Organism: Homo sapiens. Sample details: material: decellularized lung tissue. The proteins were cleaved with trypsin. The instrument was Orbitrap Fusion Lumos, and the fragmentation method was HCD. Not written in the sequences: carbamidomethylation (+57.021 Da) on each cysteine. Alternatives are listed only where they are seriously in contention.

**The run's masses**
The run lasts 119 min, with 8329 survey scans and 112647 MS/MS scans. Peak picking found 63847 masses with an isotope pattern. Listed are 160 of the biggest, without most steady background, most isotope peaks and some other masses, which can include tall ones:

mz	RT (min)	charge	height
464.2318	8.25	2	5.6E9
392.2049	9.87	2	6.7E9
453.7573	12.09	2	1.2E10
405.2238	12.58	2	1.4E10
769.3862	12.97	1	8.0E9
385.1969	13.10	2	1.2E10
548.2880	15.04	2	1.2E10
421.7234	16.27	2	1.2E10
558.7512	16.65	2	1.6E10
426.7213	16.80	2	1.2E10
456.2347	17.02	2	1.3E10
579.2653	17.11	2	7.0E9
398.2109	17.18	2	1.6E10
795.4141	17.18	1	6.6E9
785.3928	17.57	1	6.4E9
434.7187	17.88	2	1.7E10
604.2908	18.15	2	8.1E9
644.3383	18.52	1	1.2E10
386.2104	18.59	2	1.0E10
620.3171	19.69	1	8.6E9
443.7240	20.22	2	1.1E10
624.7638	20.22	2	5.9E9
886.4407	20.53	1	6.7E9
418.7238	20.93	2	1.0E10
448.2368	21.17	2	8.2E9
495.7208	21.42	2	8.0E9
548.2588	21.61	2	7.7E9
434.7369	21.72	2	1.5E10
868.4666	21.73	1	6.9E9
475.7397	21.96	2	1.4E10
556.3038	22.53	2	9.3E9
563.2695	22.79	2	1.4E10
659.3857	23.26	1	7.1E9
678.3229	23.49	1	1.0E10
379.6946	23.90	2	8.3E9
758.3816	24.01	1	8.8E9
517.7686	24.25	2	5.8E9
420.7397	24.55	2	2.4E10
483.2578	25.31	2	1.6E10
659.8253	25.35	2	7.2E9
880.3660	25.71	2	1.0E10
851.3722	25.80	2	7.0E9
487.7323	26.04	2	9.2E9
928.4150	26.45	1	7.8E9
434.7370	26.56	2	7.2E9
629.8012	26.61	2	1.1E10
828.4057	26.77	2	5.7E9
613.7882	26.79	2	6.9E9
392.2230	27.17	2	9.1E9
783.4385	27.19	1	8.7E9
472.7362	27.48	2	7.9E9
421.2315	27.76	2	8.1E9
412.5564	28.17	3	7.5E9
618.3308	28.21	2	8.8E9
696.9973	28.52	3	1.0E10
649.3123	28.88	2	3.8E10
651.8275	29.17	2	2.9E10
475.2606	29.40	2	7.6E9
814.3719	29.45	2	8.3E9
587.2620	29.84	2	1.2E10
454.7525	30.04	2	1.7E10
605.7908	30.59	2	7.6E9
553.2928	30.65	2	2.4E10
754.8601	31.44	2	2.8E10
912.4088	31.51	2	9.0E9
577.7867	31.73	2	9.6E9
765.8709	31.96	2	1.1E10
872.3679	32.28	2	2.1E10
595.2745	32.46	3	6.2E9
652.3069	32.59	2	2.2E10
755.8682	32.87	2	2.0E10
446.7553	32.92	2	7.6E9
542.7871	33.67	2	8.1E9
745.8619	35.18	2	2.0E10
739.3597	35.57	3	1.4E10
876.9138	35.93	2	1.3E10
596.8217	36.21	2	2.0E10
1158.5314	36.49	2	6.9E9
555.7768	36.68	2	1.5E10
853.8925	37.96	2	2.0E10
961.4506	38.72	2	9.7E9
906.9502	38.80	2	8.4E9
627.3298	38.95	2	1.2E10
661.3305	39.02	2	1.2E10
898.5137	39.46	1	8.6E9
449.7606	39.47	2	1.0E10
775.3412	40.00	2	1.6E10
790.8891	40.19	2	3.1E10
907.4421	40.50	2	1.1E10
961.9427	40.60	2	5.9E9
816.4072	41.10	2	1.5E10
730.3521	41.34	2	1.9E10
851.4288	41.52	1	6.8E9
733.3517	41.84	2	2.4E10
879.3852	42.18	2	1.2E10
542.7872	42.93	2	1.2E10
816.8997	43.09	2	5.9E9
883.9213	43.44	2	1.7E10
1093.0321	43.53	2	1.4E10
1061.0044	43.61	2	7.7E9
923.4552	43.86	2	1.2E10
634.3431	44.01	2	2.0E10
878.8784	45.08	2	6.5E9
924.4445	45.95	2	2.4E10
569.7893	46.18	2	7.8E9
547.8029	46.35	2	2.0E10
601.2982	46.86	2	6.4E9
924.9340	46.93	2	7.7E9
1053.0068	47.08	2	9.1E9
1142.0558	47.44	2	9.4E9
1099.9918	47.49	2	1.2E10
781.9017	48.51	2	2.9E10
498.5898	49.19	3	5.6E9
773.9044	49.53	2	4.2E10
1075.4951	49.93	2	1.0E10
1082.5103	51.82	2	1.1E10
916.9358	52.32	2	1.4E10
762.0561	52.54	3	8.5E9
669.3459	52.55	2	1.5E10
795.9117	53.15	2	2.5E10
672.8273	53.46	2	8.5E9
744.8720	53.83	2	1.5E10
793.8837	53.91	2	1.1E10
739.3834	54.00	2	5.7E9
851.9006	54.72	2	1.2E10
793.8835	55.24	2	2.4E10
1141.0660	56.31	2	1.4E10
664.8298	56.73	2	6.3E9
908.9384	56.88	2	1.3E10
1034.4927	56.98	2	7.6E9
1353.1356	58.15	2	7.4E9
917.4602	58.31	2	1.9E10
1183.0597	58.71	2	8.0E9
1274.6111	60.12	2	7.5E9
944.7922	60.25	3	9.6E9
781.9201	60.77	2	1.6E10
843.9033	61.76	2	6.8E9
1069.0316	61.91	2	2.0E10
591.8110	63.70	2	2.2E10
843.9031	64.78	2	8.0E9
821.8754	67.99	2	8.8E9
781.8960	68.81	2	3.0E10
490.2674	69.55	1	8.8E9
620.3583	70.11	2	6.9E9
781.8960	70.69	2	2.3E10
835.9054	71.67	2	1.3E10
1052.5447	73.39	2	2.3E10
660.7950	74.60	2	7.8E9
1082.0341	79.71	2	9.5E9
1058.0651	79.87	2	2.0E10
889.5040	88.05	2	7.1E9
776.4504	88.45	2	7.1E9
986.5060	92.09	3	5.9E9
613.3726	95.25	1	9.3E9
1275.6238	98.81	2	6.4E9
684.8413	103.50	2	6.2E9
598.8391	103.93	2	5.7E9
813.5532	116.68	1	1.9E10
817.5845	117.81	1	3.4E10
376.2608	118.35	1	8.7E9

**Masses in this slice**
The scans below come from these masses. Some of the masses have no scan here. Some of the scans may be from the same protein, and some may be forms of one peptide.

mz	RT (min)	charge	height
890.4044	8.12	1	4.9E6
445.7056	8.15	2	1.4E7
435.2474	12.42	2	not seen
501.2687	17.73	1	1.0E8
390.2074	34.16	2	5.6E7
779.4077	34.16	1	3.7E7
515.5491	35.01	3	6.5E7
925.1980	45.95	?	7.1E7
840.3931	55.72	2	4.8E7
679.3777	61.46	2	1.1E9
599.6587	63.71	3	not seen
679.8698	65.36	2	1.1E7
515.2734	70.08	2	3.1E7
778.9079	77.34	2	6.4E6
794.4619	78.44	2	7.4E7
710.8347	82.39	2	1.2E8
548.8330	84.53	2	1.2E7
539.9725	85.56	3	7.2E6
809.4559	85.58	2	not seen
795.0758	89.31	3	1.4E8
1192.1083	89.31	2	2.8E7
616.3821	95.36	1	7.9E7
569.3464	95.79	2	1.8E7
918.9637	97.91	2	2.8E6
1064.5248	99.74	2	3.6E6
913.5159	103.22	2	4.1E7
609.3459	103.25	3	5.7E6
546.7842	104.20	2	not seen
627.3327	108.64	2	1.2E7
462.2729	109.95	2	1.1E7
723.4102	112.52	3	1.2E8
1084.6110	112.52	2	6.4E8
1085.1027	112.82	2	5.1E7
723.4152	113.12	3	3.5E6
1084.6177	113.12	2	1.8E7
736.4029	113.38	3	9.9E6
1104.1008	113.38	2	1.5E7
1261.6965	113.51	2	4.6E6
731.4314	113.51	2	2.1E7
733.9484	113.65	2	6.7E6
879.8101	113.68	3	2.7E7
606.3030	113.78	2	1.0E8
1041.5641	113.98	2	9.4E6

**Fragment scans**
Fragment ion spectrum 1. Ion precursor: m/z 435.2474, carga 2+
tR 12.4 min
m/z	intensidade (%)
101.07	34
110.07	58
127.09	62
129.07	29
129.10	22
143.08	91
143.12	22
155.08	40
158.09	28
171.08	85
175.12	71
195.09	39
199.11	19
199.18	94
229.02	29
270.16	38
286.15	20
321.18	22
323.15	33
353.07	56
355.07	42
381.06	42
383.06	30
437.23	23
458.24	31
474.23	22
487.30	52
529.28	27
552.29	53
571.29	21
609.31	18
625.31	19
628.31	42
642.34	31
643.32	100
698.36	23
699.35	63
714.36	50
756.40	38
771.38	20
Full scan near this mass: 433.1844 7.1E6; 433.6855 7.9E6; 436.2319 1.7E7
Explained peaks: y3 = 321.18, y4 = 458.24, y5 = 529.28, y6 = 643.32, y7 = 756.40, y1-H2O = 129.10, y6-H2O = 625.31, a2 = 199.18, internal-NAH = 323.15, immonium H = 110.07
Peptide candidates:
1. LLNAHSSK (confidence 99%)
From: Collagen alpha-3(VI) chain (COL6A3, P12111)

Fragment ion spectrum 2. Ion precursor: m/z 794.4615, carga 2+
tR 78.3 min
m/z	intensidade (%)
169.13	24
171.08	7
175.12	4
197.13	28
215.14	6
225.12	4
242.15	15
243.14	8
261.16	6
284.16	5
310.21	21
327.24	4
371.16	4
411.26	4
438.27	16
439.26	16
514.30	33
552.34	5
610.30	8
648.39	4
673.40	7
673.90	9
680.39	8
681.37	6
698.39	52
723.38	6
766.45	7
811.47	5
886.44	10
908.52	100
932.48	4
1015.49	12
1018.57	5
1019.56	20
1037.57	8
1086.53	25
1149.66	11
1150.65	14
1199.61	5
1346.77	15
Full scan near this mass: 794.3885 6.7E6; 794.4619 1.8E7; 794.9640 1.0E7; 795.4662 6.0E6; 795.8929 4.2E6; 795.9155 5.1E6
Explained peaks: y3 = 261.16, y6 = 514.30, y8 = 698.39, y9 = 811.47, y10 = 908.52, y11 = 1037.57, y12 = 1150.65, y14 = 1346.77, y14 2+ = 673.90, b2 = 242.15, b4 = 438.27, y8-NH3 = 681.37, y11-H2O = 1019.56, b2-NH3 = 225.12, internal-PV-CO = 169.13, internal-PV = 197.13, internal-LQ(deam)-CO = 215.14, internal-LQ(deam) = 243.14, internal-PVL = 310.21, internal-PVLQ(deam) = 439.26
Peptide candidates:
1. LQPVLQ(deam)PLPSPGVGGK (confidence 80%)
From: Collagen alpha-3(VI) chain (COL6A3, P12111), if the peptide is right

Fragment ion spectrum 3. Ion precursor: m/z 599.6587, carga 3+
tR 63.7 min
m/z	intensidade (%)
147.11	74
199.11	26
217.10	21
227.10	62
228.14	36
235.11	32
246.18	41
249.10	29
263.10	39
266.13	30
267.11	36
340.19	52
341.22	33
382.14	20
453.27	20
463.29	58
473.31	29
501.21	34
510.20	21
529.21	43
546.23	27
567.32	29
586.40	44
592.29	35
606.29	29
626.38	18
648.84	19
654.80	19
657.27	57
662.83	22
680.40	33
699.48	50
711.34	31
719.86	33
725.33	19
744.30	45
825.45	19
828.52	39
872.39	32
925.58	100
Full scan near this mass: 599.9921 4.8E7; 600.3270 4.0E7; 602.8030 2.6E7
Explained peaks: y1 = 147.11, y2 = 246.18, y4 = 473.31, y5 = 586.40, y6 = 699.48, y7 = 828.52, y8 = 925.58, y8 2+ = 463.29, y14 2+ = 825.45, b2 = 263.10, b4 = 529.21, b5 = 657.27, b6 = 744.30, b7 = 872.39, b10 2+ = 606.29, b11 2+ = 662.83, b12 2+ = 719.86, y11-NH3 2+ = 626.38, b12-NH3 2+ = 711.34, a2 = 235.11, a4 = 501.21, internal-PE-CO = 199.11, internal-PE = 227.10, internal-LN = 228.14, internal-EH-H2O = 249.10, internal-HQ = 266.13, internal-EH = 267.11, internal-PEI = 340.19, internal-ILN = 341.22, internal-DEH = 382.14, internal-PEIL = 453.27, internal-DEHQ = 510.20, internal-PEILN = 567.32, internal-PEILNL = 680.40
Peptide candidates:
1. FDEHQSKPEILNLVK (confidence 99%)
From: Collagen alpha-3(VI) chain (COL6A3, P12111)

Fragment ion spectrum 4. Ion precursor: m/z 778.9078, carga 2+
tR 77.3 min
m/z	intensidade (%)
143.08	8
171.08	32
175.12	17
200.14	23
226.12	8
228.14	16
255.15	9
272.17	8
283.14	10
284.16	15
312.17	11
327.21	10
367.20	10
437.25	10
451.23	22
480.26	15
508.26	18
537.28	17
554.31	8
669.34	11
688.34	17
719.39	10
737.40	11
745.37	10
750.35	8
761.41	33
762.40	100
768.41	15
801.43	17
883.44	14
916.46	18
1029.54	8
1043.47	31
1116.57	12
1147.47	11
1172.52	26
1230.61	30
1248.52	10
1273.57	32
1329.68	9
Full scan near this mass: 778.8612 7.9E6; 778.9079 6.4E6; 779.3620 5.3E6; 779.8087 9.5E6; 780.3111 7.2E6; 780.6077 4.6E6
Explained peaks: y1 = 175.12, y6 = 688.34, y7 = 801.43, y8 = 916.46, y9 = 1029.54, y10 = 1116.57, y11 = 1230.61, y12 = 1329.68, b2 = 228.14, b3 = 327.21, a2 = 200.14
Peptide candidates:
1. NLVNSLDIGNDNIR (confidence 99%)
From: Collagen alpha-3(VI) chain (COL6A3, P12111)

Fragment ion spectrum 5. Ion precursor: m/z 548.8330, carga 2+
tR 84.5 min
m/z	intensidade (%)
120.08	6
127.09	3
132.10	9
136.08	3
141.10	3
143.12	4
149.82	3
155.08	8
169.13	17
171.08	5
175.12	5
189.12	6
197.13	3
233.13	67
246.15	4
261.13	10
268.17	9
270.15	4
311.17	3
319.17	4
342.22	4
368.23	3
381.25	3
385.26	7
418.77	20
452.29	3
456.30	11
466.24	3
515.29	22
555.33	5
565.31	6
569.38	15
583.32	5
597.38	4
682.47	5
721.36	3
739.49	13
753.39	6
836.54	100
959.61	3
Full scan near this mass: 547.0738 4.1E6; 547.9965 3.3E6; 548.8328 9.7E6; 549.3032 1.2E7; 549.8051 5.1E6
Explained peaks: y1 = 175.12, y3 = 385.26, y4 = 456.30, y5 = 569.38, y6 = 682.47, y7 = 739.49, y8 = 836.54, y8 2+ = 418.77, b2 = 261.13, y3-NH3 = 368.23, b2-CH4SO = 197.13, a2 = 233.13, internal-PG-CO = 127.09, internal-PG = 155.08, internal-LPG = 268.17, internal-LPGL = 381.25, internal-PGLLA = 452.29
Peptide candidates:
1. M(ox)LPGLLAPLR (confidence 99%)
From: Collagen alpha-3(VI) chain (COL6A3, P12111)

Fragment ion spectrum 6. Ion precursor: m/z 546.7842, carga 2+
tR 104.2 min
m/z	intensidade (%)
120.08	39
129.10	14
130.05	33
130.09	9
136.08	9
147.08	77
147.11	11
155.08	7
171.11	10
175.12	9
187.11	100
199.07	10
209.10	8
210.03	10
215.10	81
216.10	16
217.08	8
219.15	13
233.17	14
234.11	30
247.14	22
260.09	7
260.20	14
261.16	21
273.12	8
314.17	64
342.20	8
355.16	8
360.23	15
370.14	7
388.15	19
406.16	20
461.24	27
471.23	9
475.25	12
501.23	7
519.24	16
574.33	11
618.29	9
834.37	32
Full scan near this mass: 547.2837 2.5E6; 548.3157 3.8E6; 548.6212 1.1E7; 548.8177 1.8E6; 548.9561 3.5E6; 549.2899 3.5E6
Explained peaks: y1 = 147.08, y2 = 234.11, y4 = 406.16, y5 = 519.24, b2 = 215.10, b3 = 314.17, b4 = 461.24, b5 = 574.33, y1-NH3 = 130.05, y2-H2O = 216.10, y2-NH3 = 217.08, y3-H2O = 273.12, y4-H2O = 388.15, y5-H2O = 501.23, a2 = 187.11, internal-VF-CO = 219.15, internal-FL-CO = 233.17, internal-VF = 247.14, internal-DGS = 260.09, internal-FL = 261.16, internal-LID = 342.20, internal-VFL = 360.23, immonium F = 120.08
Peptide candidates:
1. DVVFLIDGSQ (confidence 99%)
From: Collagen alpha-3(VI) chain (COL6A3, P12111)

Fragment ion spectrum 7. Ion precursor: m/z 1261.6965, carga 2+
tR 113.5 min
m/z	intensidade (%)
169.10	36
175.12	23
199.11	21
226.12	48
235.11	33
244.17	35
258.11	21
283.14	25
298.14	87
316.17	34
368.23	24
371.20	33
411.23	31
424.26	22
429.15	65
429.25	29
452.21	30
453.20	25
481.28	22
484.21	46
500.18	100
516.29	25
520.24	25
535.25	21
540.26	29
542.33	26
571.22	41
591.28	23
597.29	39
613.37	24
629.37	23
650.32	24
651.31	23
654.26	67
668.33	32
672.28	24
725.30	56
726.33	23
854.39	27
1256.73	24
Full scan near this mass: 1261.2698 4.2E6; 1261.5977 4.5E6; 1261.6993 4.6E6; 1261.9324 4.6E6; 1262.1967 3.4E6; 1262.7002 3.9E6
Explained peaks: y2 = 244.17, y12 = 1256.73, b5 = 484.21, b6 = 597.29, b7 = 726.33, b8 = 854.39
Peptide candidates:
1. ADPAELEQIVLSPAFILAAESLPK (confidence 50%)
From: Collagen alpha-3(VI) chain (COL6A3, P12111), if the peptide is right

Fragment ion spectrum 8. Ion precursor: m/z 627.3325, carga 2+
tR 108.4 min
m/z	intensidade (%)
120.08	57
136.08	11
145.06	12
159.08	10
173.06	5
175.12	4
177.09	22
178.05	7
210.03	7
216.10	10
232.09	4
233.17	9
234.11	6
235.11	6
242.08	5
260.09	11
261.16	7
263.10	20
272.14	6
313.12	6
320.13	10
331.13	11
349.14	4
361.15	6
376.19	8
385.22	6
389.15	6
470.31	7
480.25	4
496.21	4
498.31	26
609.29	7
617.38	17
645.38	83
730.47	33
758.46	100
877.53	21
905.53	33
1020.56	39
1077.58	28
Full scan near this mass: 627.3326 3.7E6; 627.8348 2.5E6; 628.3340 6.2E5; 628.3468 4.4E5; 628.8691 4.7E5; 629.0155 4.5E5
Explained peaks: y2 = 177.09, y3 = 234.11, y4 = 349.14, y5 = 496.21, y6 = 609.29, b2 = 272.14, b3 = 385.22, b4 = 498.31, b5 = 645.38, b6 = 758.46, b7 = 905.53, b8 = 1020.56, b9 = 1077.58, y2-H2O = 159.08, y3-H2O = 216.10, y4-H2O = 331.13, a4 = 470.31, a5 = 617.38, a6 = 730.47, a7 = 877.53, internal-GS = 145.06, internal-DG = 173.06, internal-LF-CO = 233.17, internal-FD-CO = 235.11, internal-DGS-H2O = 242.08, internal-DGS = 260.09, internal-LF = 261.16, internal-FD = 263.10, internal-FDG = 320.13, internal-LFD = 376.19, immonium F = 120.08
Peptide candidates:
1. RDILFLFDGSA (confidence 99%)
From: Collagen alpha-3(VI) chain (COL6A3, P12111)

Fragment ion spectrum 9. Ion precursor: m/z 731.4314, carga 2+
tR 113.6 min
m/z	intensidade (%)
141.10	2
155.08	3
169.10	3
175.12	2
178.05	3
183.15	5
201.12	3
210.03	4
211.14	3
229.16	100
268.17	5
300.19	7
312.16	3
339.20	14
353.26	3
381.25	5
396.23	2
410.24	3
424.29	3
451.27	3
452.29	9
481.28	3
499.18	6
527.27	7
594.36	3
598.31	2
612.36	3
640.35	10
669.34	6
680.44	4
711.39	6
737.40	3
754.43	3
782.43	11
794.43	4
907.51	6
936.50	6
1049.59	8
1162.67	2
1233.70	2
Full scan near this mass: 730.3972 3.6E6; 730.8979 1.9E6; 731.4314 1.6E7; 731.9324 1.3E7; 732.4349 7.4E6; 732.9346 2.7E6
Explained peaks: y2 = 229.16, y3 = 300.19, y7 = 680.44, b5 = 481.28, b7 = 669.34, b8 = 782.43, b10 = 936.50, b11 = 1049.59, b12 = 1162.67, b13 = 1233.70, y2-H2O = 211.14, a8 = 754.43, internal-AP-CO = 141.10, internal-PG = 155.08, internal-AP = 169.10, internal-LPG = 268.17, internal-PLQ = 339.20, internal-LPGL = 381.25, internal-PLQG = 396.23, internal-APLQ = 410.24, internal-PGLLA = 452.29, internal-PLQGM = 527.27, internal-PLQGML = 640.35
Peptide candidates:
1. AAPLQGMLPGLLAPL (confidence 99%)
From: Collagen alpha-3(VI) chain (COL6A3, P12111)

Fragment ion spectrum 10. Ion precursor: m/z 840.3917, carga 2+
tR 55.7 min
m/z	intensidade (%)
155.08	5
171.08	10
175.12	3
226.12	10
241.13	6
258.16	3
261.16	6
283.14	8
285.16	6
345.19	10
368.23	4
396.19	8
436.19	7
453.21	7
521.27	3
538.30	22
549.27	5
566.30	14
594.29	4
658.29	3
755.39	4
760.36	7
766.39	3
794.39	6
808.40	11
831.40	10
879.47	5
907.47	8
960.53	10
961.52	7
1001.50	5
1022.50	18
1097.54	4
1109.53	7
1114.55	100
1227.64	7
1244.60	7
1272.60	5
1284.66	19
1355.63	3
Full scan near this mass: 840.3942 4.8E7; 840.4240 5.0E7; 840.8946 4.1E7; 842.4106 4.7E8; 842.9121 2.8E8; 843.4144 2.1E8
Explained peaks: y2 = 261.16, y5 = 658.29, b2 = 258.16, b6 = 794.39, b7 = 907.47, b8 = 1022.50, b9 = 1109.53, b10 = 1272.60, y5-CH4SO = 594.29, b2-NH3 = 241.13, b11-CH4SO = 1355.63, a6 = 766.39, a7 = 879.47, a10 = 1244.60, parent-CH4SO 2+ = 808.40
Peptide candidates:
1. TRPEFYLN(deam)SYM(ox)NK (confidence 99%)
From: Collagen alpha-3(VI) chain (COL6A3, P12111)

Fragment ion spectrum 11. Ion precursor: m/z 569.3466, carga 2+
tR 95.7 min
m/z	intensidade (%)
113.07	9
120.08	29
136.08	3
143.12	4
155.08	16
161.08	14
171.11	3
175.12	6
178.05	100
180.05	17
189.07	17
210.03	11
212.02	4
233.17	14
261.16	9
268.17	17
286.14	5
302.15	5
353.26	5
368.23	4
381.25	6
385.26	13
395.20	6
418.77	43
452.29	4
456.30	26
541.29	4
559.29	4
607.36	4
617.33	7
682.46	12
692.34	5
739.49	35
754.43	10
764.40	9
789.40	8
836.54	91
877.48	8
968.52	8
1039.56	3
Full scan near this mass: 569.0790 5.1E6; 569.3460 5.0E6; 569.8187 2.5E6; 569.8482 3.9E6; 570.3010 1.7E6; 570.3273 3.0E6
Against scan 5, the neutral mass is about 41.03 Da heavier. The peaks in common include scan 5's y1, y3, y4, y6, y7, y8 and y8 2+. Moved by the same mass: that scan's b2 to 302.15 (b3 here).
Explained peaks: y1 = 175.12, y3 = 385.26, y4 = 456.30, y6 = 682.46, y7 = 739.49, y8 = 836.54, y8 2+ = 418.77, b2 = 189.07, b3 = 302.15, y3-NH3 = 368.23, a2 = 161.08, internal-GL-CO = 143.12, internal-PG = 155.08, internal-GL = 171.11, internal-LPG = 268.17, internal-LPGL = 381.25, internal-PGLLA = 452.29
Peptide candidates:
1. GMLPGLLAPLR (confidence 99%)
From: Collagen alpha-3(VI) chain (COL6A3, P12111)

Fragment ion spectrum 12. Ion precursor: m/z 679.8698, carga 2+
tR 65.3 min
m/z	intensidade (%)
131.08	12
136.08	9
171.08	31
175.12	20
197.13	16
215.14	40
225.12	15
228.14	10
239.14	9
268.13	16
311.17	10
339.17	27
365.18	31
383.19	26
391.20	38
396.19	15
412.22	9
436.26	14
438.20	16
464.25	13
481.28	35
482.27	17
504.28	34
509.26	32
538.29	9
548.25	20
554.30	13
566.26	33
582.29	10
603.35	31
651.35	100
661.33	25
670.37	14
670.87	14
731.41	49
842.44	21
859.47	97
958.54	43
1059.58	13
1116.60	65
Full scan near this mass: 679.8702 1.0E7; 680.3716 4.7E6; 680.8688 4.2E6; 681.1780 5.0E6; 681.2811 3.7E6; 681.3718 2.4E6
Explained peaks: y1 = 175.12, y3 = 391.20, y4 = 504.28, y5 = 603.35, y6 = 731.41, y7 = 859.47, y8 = 958.54, y9 = 1059.58, y10 = 1116.60, y7-NH3 = 842.44, b2-H2O = 225.12, b4-H2O = 383.19, a2 = 215.14, internal-VQ = 228.14
Peptide candidates:
1. Q(deam)LGTVQQVISER (confidence 98%)
From: Collagen alpha-3(VI) chain (COL6A3, P12111)

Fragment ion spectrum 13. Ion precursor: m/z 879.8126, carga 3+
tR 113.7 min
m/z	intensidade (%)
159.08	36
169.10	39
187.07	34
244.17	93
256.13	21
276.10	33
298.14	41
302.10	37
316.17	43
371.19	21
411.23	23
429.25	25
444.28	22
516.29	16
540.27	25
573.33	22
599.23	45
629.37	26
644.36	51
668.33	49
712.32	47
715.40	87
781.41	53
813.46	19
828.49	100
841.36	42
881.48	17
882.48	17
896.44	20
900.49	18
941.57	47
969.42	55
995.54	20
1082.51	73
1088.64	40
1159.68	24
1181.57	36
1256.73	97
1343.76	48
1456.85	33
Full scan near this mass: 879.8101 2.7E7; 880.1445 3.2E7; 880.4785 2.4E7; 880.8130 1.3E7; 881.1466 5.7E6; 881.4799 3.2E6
Explained peaks: y2 = 244.17, y4 = 444.28, y5 = 573.33, y6 = 644.36, y7 = 715.40, y8 = 828.49, y9 = 941.57, y10 = 1088.64, y11 = 1159.68, y12 = 1256.73, y13 = 1343.76, y14 = 1456.85, b2 = 187.07, b3 = 302.10, b6 = 599.23, b7 = 712.32, b8 = 841.36, b9 = 969.42, b10 = 1082.51, b11 = 1181.57, a2 = 159.08, internal-PA = 169.10, internal-SPA = 256.13, internal-PAE = 298.14, internal-PAF = 316.17, internal-LEQ = 371.19, internal-PAEL = 411.23, internal-PAFI = 429.25, internal-PAELE = 540.27, internal-PAELEQ = 668.33
Peptide candidates:
1. N(deam)ADPAELEQIVLSPAFILAAESLPK (confidence 95%)
From: Collagen alpha-3(VI) chain (COL6A3, P12111)

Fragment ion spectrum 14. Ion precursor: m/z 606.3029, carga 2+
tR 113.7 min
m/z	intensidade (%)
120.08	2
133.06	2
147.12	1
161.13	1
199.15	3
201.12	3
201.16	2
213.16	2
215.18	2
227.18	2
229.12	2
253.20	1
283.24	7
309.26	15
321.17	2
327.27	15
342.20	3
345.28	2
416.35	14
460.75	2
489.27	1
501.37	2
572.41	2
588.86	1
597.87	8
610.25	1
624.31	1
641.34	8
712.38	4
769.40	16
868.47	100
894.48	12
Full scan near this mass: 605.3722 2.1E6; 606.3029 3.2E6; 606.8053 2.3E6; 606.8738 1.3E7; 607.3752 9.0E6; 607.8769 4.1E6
Explained peaks: y1 = 133.06, y6 = 610.25, b2 = 229.12, b3 = 342.20, b4 = 489.27, a2 = 201.12, immonium F = 120.08
Peptide candidates:
1. DILFLFDGSAN (confidence 80%)
From: Collagen alpha-3(VI) chain (COL6A3, P12111), if the peptide is right

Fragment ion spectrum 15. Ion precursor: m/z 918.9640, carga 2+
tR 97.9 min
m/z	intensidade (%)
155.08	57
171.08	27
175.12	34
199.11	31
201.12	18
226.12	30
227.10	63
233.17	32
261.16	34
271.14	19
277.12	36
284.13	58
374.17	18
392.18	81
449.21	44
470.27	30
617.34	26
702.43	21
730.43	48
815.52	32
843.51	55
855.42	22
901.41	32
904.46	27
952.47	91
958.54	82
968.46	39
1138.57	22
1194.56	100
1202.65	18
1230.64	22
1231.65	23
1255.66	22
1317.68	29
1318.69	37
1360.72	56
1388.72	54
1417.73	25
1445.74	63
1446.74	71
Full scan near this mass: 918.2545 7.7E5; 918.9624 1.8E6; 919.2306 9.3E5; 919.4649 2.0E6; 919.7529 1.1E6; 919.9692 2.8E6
Explained peaks: y3 = 392.18, y4 = 449.21, b4 = 470.27, b5 = 617.34, b6 = 730.43, b7 = 843.51, b8 = 958.54, b11 = 1230.64, b12 = 1317.68, b13 = 1388.72, b14 = 1445.74, y2-H2O = 277.12, y3-H2O = 374.17, a6 = 702.43, a7 = 815.52, a13 = 1360.72, internal-AGP = 226.12, internal-GPE = 284.13, b11 13C = 1231.65, b12 13C = 1318.69, b14 13C = 1446.74
Peptide candidates:
1. RDVVFLIDGSQSAGPEF (confidence 99%)
From: Collagen alpha-3(VI) chain (COL6A3, P12111)

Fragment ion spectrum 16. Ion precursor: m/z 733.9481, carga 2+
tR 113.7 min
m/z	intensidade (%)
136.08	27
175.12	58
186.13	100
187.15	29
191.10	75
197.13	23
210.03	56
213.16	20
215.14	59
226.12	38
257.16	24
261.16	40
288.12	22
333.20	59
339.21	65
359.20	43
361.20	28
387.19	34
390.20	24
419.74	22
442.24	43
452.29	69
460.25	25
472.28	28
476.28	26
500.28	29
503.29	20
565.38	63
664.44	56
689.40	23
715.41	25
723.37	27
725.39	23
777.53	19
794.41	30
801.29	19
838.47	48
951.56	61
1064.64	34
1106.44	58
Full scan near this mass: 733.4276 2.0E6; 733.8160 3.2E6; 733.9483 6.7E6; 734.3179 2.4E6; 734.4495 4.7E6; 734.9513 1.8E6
Explained peaks: y2 = 191.10, b2 = 215.14, b5 = 500.28, b7 = 725.39, b8 = 838.47, b9 = 951.56, b10 = 1064.64, b2-H2O = 197.13, a2 = 187.15, a5 = 472.28, internal-TEG = 288.12, internal-PQL = 339.21, internal-TEGV = 387.19, internal-PQLL = 452.29, internal-PQLLI = 565.38, internal-PQLLIV = 664.44
Peptide candidates:
1. ITEGVPQLLIVLTA (confidence 99%)
From: Collagen alpha-3(VI) chain (COL6A3, P12111)

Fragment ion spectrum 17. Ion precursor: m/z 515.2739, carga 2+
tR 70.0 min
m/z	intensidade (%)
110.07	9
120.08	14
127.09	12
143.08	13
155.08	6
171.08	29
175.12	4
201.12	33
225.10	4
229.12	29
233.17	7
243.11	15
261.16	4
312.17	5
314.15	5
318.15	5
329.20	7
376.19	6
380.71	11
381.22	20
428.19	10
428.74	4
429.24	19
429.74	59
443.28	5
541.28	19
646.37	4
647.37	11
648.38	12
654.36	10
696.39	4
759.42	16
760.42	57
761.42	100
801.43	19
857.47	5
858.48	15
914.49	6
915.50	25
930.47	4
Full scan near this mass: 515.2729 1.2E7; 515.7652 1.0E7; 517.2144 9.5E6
Explained peaks: y2 = 243.11, y3 = 314.15, y4 = 428.19, y5 = 541.28, y6 = 654.36, y7 = 801.43, y8 = 930.47, b2 = 229.12, b3 = 376.19, y2-H2O = 225.10, a2 = 201.12, immonium H = 110.07, immonium F = 120.08
Peptide candidates:
1. VEFLLNAHS (confidence 99%)
From: Collagen alpha-3(VI) chain (COL6A3, P12111)

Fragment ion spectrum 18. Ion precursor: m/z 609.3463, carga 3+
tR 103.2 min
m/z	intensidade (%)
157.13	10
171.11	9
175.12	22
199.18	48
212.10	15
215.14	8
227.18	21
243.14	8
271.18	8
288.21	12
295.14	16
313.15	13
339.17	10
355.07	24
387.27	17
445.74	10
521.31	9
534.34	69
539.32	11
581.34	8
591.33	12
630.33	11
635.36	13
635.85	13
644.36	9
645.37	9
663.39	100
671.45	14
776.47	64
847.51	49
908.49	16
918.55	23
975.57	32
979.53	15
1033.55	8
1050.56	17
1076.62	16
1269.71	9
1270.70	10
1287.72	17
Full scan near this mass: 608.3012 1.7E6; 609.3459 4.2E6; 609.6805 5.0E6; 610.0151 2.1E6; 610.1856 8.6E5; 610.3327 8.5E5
Explained peaks: y1 = 175.12, y2 = 288.21, y3 = 387.27, y4 = 534.34, y5 = 663.39, y6 = 776.47, y7 = 847.51, y8 = 918.55, y9 = 975.57, y10 = 1076.62, y12 = 1287.72, y12 2+ = 644.36, b2 = 227.18, b6 = 539.32, b10 = 908.49, b11 = 979.53, b12 = 1050.56, y2-NH3 = 271.18, y5-H2O = 645.37, y12-H2O = 1269.71, y12-H2O 2+ = 635.36, b6-H2O = 521.31, b12-NH3 = 1033.55, a2 = 199.18, internal-LG = 171.11, internal-PN = 212.10, internal-LE-CO = 215.14, internal-LE = 243.14, internal-TPN-H2O = 295.14, internal-TPN = 313.15, y12-H2O 2+ 13C = 635.85, y12-H2O 13C = 1270.70
Peptide candidates:
1. LLGGPTPNTGAALEFVLR (confidence 99%)
From: Collagen alpha-3(VI) chain (COL6A3, P12111)

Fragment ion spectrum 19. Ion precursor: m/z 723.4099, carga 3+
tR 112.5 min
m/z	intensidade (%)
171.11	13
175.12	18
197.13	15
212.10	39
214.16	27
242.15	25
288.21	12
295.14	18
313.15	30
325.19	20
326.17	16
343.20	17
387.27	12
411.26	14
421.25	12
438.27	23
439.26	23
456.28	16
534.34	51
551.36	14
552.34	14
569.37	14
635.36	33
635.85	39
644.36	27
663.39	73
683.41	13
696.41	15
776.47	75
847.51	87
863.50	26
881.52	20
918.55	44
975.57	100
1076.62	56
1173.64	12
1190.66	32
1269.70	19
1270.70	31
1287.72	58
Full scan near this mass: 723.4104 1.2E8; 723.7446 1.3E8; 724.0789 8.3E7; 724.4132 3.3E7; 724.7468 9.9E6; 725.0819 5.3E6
Relative to scan 18, the neutral mass is about 342.19 Da heavier. The peaks in common include scan 18's y5, y6, y7, y8, y9, y10, y12 and y12 2+. Moved by the same mass: that scan's b2 to 569.37 (b5 here), b6 to 881.52 (b9 here).
Explained peaks: y1 = 175.12, y2 = 288.21, y3 = 387.27, y4 = 534.34, y5 = 663.39, y6 = 776.47, y7 = 847.51, y8 = 918.55, y9 = 975.57, y10 = 1076.62, y11 = 1190.66, y12 = 1287.72, y12 2+ = 644.36, b2 = 242.15, b3 = 343.20, b4 = 456.28, b5 = 569.37, b7 = 683.41, b9 = 881.52, y11-NH3 = 1173.64, y12-H2O = 1269.70, y12-NH3 = 1270.70, y12-H2O 2+ = 635.36, y12-NH3 2+ = 635.85, b3-H2O = 325.19, b3-NH3 = 326.17, b4-H2O = 438.27, b4-NH3 = 439.26, b5-H2O = 551.36, b5-NH3 = 552.34, b9-H2O = 863.50, a2 = 214.16, internal-LG = 171.11, internal-PN = 212.10, internal-TPN-H2O = 295.14, internal-TPN = 313.15
Peptide candidates:
1. QLTLLGGPTPNTGAALEFVLR (confidence 99%)
From: Collagen alpha-3(VI) chain (COL6A3, P12111)

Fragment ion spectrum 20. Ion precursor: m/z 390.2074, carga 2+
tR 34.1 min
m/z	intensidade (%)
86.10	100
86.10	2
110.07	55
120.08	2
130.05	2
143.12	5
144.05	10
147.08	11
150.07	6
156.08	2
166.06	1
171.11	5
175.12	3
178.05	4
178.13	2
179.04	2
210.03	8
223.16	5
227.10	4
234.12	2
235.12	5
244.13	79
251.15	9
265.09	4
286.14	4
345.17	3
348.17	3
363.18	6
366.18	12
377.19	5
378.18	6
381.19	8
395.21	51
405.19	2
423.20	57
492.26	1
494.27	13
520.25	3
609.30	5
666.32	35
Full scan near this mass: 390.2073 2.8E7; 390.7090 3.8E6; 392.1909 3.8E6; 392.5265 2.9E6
Explained peaks: y1 = 147.08, y2 = 244.13, y3 = 381.19, y4 = 494.27, y5 = 609.30, y6 = 666.32, b2 = 171.11, b3 = 286.14, y1-NH3 = 130.05, y2-NH3 = 227.10, y3-H2O = 363.18, a2 = 143.12, internal-LH-CO = 223.16, internal-HP = 235.12, internal-LH = 251.15, internal-DLH = 366.18, internal-GDLH = 423.20, immonium L/I = 86.10, immonium H = 110.07
Peptide candidates:
1. IGDLHPQ (confidence 99%)
From: Collagen alpha-3(VI) chain (COL6A3, P12111)

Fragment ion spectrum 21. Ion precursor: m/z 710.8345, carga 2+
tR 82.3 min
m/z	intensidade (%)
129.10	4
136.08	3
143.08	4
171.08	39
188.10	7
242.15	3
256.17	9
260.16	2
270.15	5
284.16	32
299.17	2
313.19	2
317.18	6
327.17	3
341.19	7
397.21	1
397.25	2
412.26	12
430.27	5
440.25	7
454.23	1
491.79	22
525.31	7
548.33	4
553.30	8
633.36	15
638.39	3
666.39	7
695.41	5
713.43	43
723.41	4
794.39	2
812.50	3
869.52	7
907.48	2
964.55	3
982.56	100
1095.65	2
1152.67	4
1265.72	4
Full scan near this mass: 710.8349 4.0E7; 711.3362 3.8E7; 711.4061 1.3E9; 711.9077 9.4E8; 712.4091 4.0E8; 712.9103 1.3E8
Explained peaks: none made
Peptide candidates: none found

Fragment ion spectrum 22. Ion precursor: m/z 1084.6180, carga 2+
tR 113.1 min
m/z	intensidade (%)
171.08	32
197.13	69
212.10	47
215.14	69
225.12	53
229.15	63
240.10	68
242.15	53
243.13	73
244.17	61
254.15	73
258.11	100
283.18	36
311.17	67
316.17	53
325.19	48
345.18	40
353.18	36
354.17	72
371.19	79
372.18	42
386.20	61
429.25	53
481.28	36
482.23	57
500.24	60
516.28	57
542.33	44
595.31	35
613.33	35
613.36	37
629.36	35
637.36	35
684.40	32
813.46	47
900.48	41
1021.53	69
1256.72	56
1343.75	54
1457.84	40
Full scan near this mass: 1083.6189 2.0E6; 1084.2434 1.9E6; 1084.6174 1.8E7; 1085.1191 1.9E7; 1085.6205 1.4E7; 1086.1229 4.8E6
Relative to scan 13, the neutral mass is about 469.19 Da lighter. Shared peaks include that scan's y2, y12 and y13. Moved by the same mass: scan 13's b9 to 500.24 (b4 here), b10 to 613.33 (b5 here).
Explained peaks: y2 = 244.17, y12 = 1256.72, y13 = 1343.75, b2 = 243.13, b3 = 372.18, b4 = 500.24, b5 = 613.33, b2-H2O = 225.12, b3-H2O = 354.17, b4-H2O = 482.23, b5-H2O = 595.31, a2 = 215.14, internal-PAF = 316.17, internal-LEQ-H2O = 353.18, internal-LEQ = 371.19, internal-PAFI = 429.25, internal-PAFIL = 542.33
Peptide candidates:
1. ELEQIVLSPAFILAAESLPK (confidence 90%)
From: Collagen alpha-3(VI) chain (COL6A3, P12111)

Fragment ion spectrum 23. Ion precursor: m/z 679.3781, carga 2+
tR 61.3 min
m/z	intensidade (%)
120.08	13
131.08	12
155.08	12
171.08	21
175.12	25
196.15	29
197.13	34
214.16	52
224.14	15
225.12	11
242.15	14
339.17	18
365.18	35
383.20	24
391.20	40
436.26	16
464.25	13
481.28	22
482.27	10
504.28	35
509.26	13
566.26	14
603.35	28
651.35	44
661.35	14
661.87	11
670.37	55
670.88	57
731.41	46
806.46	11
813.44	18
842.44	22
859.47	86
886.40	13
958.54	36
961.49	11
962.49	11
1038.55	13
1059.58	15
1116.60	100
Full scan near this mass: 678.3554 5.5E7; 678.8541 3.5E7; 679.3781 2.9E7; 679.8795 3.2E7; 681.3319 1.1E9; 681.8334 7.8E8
Against scan 12, this peptide measures about 0.98 Da lighter. The peaks in common include scan 12's y3, y4, y5, y6, y7, y8, y9 and y10.
Explained peaks: y1 = 175.12, y3 = 391.20, y4 = 504.28, y5 = 603.35, y6 = 731.41, y7 = 859.47, y8 = 958.54, y9 = 1059.58, y10 = 1116.60, b2 = 242.15, y7-NH3 = 842.44, b2-H2O = 224.14, b2-NH3 = 225.12, b4-NH3 = 383.20, b5-H2O = 481.28, a2 = 214.16, parent-H2O 2+ = 670.37, parent-H2O 2+ 13C = 670.88
Peptide candidates:
1. QLGTVQQVISER (confidence 99%)
From: Collagen alpha-3(VI) chain (COL6A3, P12111)

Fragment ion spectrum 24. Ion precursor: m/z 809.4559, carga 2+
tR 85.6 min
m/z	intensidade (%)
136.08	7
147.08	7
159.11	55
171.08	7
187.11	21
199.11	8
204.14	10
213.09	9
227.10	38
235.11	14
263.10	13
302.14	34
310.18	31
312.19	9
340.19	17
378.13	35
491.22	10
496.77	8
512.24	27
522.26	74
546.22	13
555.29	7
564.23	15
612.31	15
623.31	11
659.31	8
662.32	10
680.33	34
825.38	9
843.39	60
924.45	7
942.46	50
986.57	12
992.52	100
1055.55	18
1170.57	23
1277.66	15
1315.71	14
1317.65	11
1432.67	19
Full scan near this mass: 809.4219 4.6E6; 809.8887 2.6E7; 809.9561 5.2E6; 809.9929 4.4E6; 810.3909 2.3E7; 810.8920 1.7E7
Explained peaks: y2 = 204.14, b8 = 986.57, b12 = 1315.71, y2-NH3 = 187.11
Peptide candidates:
1. RDIIFLLDGSANVGK (confidence 60%)
From: Collagen alpha-3(VI) chain (COL6A3, P12111), if the peptide is right

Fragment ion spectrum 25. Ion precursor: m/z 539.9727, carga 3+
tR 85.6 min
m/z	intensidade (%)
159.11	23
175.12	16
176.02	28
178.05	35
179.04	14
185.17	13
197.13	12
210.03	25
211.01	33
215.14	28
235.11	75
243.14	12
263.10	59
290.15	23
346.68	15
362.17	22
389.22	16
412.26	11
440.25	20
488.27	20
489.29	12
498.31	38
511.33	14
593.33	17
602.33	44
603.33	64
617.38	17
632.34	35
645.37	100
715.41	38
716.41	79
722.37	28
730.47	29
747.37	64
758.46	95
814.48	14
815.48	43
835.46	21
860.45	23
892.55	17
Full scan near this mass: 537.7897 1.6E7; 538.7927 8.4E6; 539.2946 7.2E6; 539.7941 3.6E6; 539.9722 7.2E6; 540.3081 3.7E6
Explained peaks: y7 = 632.34, y8 = 747.37, y9 = 860.45, b4 = 498.31, b5 = 645.37, b6 = 758.46, a5 = 617.38, a6 = 730.47
Peptide candidates:
1. RDIIFLLDGSANVGK (confidence 90%)
From: Collagen alpha-3(VI) chain (COL6A3, P12111)

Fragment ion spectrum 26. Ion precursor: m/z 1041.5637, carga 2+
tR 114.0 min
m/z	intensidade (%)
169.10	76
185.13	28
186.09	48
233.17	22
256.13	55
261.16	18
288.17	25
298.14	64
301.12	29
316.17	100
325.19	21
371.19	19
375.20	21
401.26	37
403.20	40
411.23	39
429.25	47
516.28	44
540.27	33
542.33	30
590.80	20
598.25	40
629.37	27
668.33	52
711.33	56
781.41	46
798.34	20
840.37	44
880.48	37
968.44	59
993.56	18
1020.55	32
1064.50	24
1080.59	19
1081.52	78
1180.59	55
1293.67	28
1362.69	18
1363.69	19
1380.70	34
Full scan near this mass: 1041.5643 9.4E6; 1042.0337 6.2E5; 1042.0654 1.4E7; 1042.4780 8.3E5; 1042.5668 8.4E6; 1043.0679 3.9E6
Explained peaks: b2 = 186.09, b3 = 301.12, b6 = 598.25, b7 = 711.33, b8 = 840.37, b9 = 968.44, b10 = 1081.52, b11 = 1180.59, b12 = 1293.67, b13 = 1380.70, b10-NH3 = 1064.50, b13-H2O = 1362.69, b13-NH3 = 1363.69, internal-SPA = 256.13, internal-PAE = 298.14, internal-PAF = 316.17, internal-LEQ = 371.19, internal-SPAF = 403.20, internal-PAEL = 411.23, internal-PAFI = 429.25, internal-PAELE = 540.27, internal-PAFIL = 542.33, internal-PAELEQ = 668.33
Peptide candidates:
1. NADPAELEQIVLSPAFILAA (confidence 99%)
From: Collagen alpha-3(VI) chain (COL6A3, P12111)

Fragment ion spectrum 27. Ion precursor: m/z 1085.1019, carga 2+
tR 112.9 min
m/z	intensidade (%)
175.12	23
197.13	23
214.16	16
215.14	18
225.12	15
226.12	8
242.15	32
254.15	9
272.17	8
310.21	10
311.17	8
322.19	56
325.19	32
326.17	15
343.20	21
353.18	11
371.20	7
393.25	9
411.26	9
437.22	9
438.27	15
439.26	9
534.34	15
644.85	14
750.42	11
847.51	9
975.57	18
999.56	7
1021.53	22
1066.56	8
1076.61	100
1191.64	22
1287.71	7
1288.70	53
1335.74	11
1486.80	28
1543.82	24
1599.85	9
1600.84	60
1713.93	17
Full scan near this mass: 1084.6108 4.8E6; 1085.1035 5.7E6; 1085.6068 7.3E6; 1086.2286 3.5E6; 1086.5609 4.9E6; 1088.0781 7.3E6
Relative to scan 19, this peptide measures about 0.98 Da heavier. Shared peaks include that scan's b2, b3, y1, y4, y7, y9 and y10. Shifted by that mass, divided by the ion's charge: scan 19's y11 to 1191.64, y12 to 1288.70, y12 2+ to 644.85.
Explained peaks: y1 = 175.12, y4 = 534.34, y7 = 847.51, y9 = 975.57, y10 = 1076.61, y11 = 1191.64, y12 = 1288.70, y12 2+ = 644.85, y14 = 1486.80, y15 = 1543.82, y16 = 1600.84, y17 = 1713.93, b2 = 242.15, b3 = 343.20, b2-NH3 = 225.12, b3-H2O = 325.19, b3-NH3 = 326.17, b4-H2O = 438.27, b4-NH3 = 439.26, a2 = 214.16, internal-LT-H2O = 197.13, internal-LT = 215.14, internal-GPTP = 353.18
Peptide candidates:
1. QLTLLGGPTPN(deam)TGAALEFVLR (confidence 99%)
From: Collagen alpha-3(VI) chain (COL6A3, P12111)

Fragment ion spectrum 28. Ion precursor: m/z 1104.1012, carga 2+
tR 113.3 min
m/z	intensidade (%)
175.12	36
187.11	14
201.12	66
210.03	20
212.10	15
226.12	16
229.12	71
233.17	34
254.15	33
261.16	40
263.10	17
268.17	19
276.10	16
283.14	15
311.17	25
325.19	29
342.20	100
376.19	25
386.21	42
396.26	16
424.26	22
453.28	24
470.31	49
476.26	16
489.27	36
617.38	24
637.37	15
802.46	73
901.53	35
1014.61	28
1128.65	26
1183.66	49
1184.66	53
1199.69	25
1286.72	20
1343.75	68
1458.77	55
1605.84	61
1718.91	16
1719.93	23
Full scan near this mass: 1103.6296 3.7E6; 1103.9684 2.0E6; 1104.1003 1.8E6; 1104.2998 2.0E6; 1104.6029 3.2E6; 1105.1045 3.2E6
Explained peaks: y1 = 175.12, y4 = 470.31, y5 = 617.38, y7 = 802.46, y8 = 901.53, y9 = 1014.61, y10 = 1128.65, y11 = 1199.69, y12 = 1286.72, y13 = 1343.75, y14 = 1458.77, y15 = 1605.84, y16 = 1718.91, b2 = 229.12, b3 = 342.20, b4 = 489.27, y4-NH3 = 453.28, a2 = 201.12, internal-LF-CO = 233.17, internal-LF = 261.16, internal-FD = 263.10, internal-LFD = 376.19, internal-SANL = 386.21
Peptide candidates:
1. DILFLFDGSANLVGQFPVVR (confidence 99%)
From: Collagen alpha-3(VI) chain (COL6A3, P12111)

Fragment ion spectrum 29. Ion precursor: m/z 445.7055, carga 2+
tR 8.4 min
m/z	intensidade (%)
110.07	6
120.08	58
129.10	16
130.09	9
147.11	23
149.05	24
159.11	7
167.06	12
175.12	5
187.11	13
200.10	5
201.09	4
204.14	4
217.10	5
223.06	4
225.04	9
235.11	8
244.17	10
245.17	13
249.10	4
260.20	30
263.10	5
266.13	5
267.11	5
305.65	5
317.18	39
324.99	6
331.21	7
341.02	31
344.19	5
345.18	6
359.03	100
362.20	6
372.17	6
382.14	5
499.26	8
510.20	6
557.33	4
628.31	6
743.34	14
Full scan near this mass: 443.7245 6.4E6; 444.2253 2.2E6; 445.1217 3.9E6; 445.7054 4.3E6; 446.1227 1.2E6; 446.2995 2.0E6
Relative to scan 3, this peptide measures about 906.56 Da lighter. Recurring here: that scan's b2 and y1. Moved by the same mass, divided by the ion's charge: scan 3's y14 2+ to 372.17 (y6 2+ here).
Explained peaks: y1 = 147.11, y3 = 362.20, y4 = 499.26, y5 = 628.31, y6 = 743.34, y6 2+ = 372.17, b2 = 263.10, y1-H2O = 129.10, y1-NH3 = 130.09, y3-H2O = 344.19, y3-NH3 = 345.18, y5-H2O 2+ = 305.65, a2 = 235.11, internal-DEH = 382.14, internal-DEHQ = 510.20, immonium H = 110.07, immonium F = 120.08
Peptide candidates:
1. FDEHQSK (confidence 99%)
From: Collagen alpha-3(VI) chain (COL6A3, P12111)

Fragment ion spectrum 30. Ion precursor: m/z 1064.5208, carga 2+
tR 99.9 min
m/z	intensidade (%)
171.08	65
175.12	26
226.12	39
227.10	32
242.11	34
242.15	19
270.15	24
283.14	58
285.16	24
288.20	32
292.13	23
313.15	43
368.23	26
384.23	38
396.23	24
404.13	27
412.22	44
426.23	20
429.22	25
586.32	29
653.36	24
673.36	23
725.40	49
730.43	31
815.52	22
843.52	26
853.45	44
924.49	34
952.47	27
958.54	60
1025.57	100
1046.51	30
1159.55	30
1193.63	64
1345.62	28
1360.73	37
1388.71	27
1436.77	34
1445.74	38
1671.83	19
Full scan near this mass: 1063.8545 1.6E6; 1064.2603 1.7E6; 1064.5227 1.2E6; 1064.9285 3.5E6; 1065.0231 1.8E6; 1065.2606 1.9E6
Against scan 15, this peptide measures about 291.11 Da heavier. The peaks in common include scan 15's b6, b7, b8, b13 and b14.
Explained peaks: b6 = 730.43, b7 = 843.52, b8 = 958.54, b13 = 1388.71, b14 = 1445.74, b16 = 1671.83, y2-H2O = 292.13, a7 = 815.52, a13 = 1360.73
Peptide candidates:
1. RDVVFLIDGSQSAGPEFQY (confidence 80%)
From: Collagen alpha-3(VI) chain (COL6A3, P12111), if the peptide is right

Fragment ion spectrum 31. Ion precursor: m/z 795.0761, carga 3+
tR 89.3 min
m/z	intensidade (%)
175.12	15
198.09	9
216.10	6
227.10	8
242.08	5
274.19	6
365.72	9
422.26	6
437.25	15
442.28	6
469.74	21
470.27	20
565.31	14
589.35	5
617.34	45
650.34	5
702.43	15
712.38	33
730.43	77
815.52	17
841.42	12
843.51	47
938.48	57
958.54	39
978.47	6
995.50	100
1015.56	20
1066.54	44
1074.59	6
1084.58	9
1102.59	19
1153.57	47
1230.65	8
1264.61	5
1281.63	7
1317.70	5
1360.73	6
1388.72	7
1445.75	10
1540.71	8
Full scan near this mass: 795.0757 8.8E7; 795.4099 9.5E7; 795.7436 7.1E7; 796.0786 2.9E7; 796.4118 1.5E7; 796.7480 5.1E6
Against scan 15, this peptide measures about 546.29 Da heavier. The peaks in common include scan 15's b4, b5, b6, b7, b8, b11, b13 and b14. Shifted by that mass: scan 15's y3 to 938.48 (y7 here), y4 to 995.50 (y8 here).
Explained peaks: y1 = 175.12, y2 = 274.19, y3 = 437.25, y4 = 565.31, y5 = 712.38, y6 = 841.42, y7 = 938.48, y7 2+ = 469.74, y8 = 995.50, y9 = 1066.54, y10 = 1153.57, y11 = 1281.63, y14 = 1540.71, b4 = 470.27, b5 = 617.34, b6 = 730.43, b6 2+ = 365.72, b7 = 843.51, b7 2+ = 422.26, b8 = 958.54, b9 = 1015.56, b10 = 1102.59, b11 = 1230.65, b13 = 1388.72, b14 = 1445.75, y8-NH3 = 978.47, y11-NH3 = 1264.61, b10-H2O = 1084.58, b12-H2O 2+ = 650.34, a4 = 442.28, a5 = 589.35, a6 = 702.43, a7 = 815.52, a10 = 1074.59, a13 = 1360.73, internal-SQ-H2O = 198.09, internal-SQ = 216.10, internal-PE = 227.10
Peptide candidates:
1. RDVVFLIDGSQSAGPEFQYVR (confidence 99%)
From: Collagen alpha-3(VI) chain (COL6A3, P12111)

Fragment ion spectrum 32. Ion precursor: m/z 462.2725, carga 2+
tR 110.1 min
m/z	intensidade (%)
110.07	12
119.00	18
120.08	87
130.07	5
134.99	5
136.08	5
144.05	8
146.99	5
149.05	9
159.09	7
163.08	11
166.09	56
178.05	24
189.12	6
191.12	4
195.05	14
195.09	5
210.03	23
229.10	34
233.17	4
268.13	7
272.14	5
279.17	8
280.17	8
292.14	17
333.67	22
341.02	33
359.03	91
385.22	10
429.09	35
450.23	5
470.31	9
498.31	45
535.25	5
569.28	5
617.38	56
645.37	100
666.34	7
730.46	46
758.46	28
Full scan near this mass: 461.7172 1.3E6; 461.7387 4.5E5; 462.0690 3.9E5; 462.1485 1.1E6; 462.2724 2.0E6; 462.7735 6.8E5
Against scan 8, the neutral mass is about 330.12 Da lighter. The peaks in common include scan 8's b2, b3, b4, b5 and b6. Shifted by that mass: that scan's y5 to 166.09 (y1 here), y6 to 279.17 (y2 here).
Explained peaks: y1 = 166.09, y2 = 279.17, b2 = 272.14, b3 = 385.22, b4 = 498.31, b5 = 645.37, b6 = 758.46, a4 = 470.31, a5 = 617.38, a6 = 730.46, immonium F = 120.08
Peptide candidates:
1. RDILFLF (confidence 95%)
From: Collagen alpha-3(VI) chain (COL6A3, P12111) (or a close relative)

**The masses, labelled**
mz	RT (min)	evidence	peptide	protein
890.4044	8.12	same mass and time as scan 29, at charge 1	FDEHQSK	COL6A3
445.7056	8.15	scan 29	FDEHQSK	COL6A3
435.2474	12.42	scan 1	LLNAHSSK	COL6A3
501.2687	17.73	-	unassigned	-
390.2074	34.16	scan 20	IGDLHPQ	COL6A3
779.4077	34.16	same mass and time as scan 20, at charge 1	IGDLHPQ	COL6A3
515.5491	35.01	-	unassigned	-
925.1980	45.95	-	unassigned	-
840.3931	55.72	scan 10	TRPEFYLN(deam)SYM(ox)NK	COL6A3
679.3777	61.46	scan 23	QLGTVQQVISER	COL6A3
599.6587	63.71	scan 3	FDEHQSKPEILNLVK	COL6A3
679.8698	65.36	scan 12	Q(deam)LGTVQQVISER	COL6A3
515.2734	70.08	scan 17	VEFLLNAHS	COL6A3
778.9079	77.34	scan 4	NLVNSLDIGNDNIR	COL6A3
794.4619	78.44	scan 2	LQPVLQ(deam)PLPSPGVGGK (uncertain)	COL6A3, if the peptide is right
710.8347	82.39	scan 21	unassigned	-
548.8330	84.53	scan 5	M(ox)LPGLLAPLR	COL6A3
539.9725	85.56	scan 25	RDIIFLLDGSANVGK	COL6A3
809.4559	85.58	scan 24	RDIIFLLDGSANVGK (uncertain)	COL6A3, if the peptide is right
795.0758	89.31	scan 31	RDVVFLIDGSQSAGPEFQYVR	COL6A3
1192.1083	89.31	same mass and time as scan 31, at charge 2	RDVVFLIDGSQSAGPEFQYVR	COL6A3
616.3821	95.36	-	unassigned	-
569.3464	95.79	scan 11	GMLPGLLAPLR	COL6A3
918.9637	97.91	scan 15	RDVVFLIDGSQSAGPEF	COL6A3
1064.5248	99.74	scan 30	RDVVFLIDGSQSAGPEFQY (uncertain)	COL6A3, if the peptide is right
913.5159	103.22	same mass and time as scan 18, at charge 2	LLGGPTPNTGAALEFVLR	COL6A3
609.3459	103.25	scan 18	LLGGPTPNTGAALEFVLR	COL6A3
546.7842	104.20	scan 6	DVVFLIDGSQ	COL6A3
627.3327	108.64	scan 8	RDILFLFDGSA	COL6A3
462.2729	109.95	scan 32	RDILFLF	COL6A3 (or a close relative)
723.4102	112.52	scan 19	QLTLLGGPTPNTGAALEFVLR	COL6A3
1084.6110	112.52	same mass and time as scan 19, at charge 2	QLTLLGGPTPNTGAALEFVLR	COL6A3
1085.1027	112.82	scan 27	QLTLLGGPTPN(deam)TGAALEFVLR	COL6A3
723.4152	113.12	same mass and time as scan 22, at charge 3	ELEQIVLSPAFILAAESLPK	COL6A3
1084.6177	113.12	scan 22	ELEQIVLSPAFILAAESLPK	COL6A3
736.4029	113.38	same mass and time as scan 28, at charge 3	DILFLFDGSANLVGQFPVVR	COL6A3
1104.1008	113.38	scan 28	DILFLFDGSANLVGQFPVVR	COL6A3
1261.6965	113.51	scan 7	ADPAELEQIVLSPAFILAAESLPK (uncertain)	COL6A3, if the peptide is right
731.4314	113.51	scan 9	AAPLQGMLPGLLAPL	COL6A3
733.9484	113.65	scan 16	ITEGVPQLLIVLTA	COL6A3
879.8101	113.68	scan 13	N(deam)ADPAELEQIVLSPAFILAAESLPK	COL6A3
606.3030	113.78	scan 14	DILFLFDGSAN (uncertain)	COL6A3, if the peptide is right
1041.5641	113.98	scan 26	NADPAELEQIVLSPAFILAA	COL6A3

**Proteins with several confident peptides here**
- Scans 1, 3, 4, 5, 6, 8, 9, 10, 11, 12, 13, 15, 16, 17, 18, 19, 20, 22, 23, 25, 26, 27, 28, 29, 31 and 32: 24 peptides of Collagen alpha-3(VI) chain (COL6A3, P12111). These scans cover residues 610-625, 638-652, 664-677, 836-856, 890-904, 977-1008, 1076-1088, 1097-1117, 1128-1141, 1193-1204, 1232-1252 and 1282-1292 of its 3177 residues. 1 of the peptides could also come from a close relative. Scans 2, 7, 14, 24 and 30 may belong here too.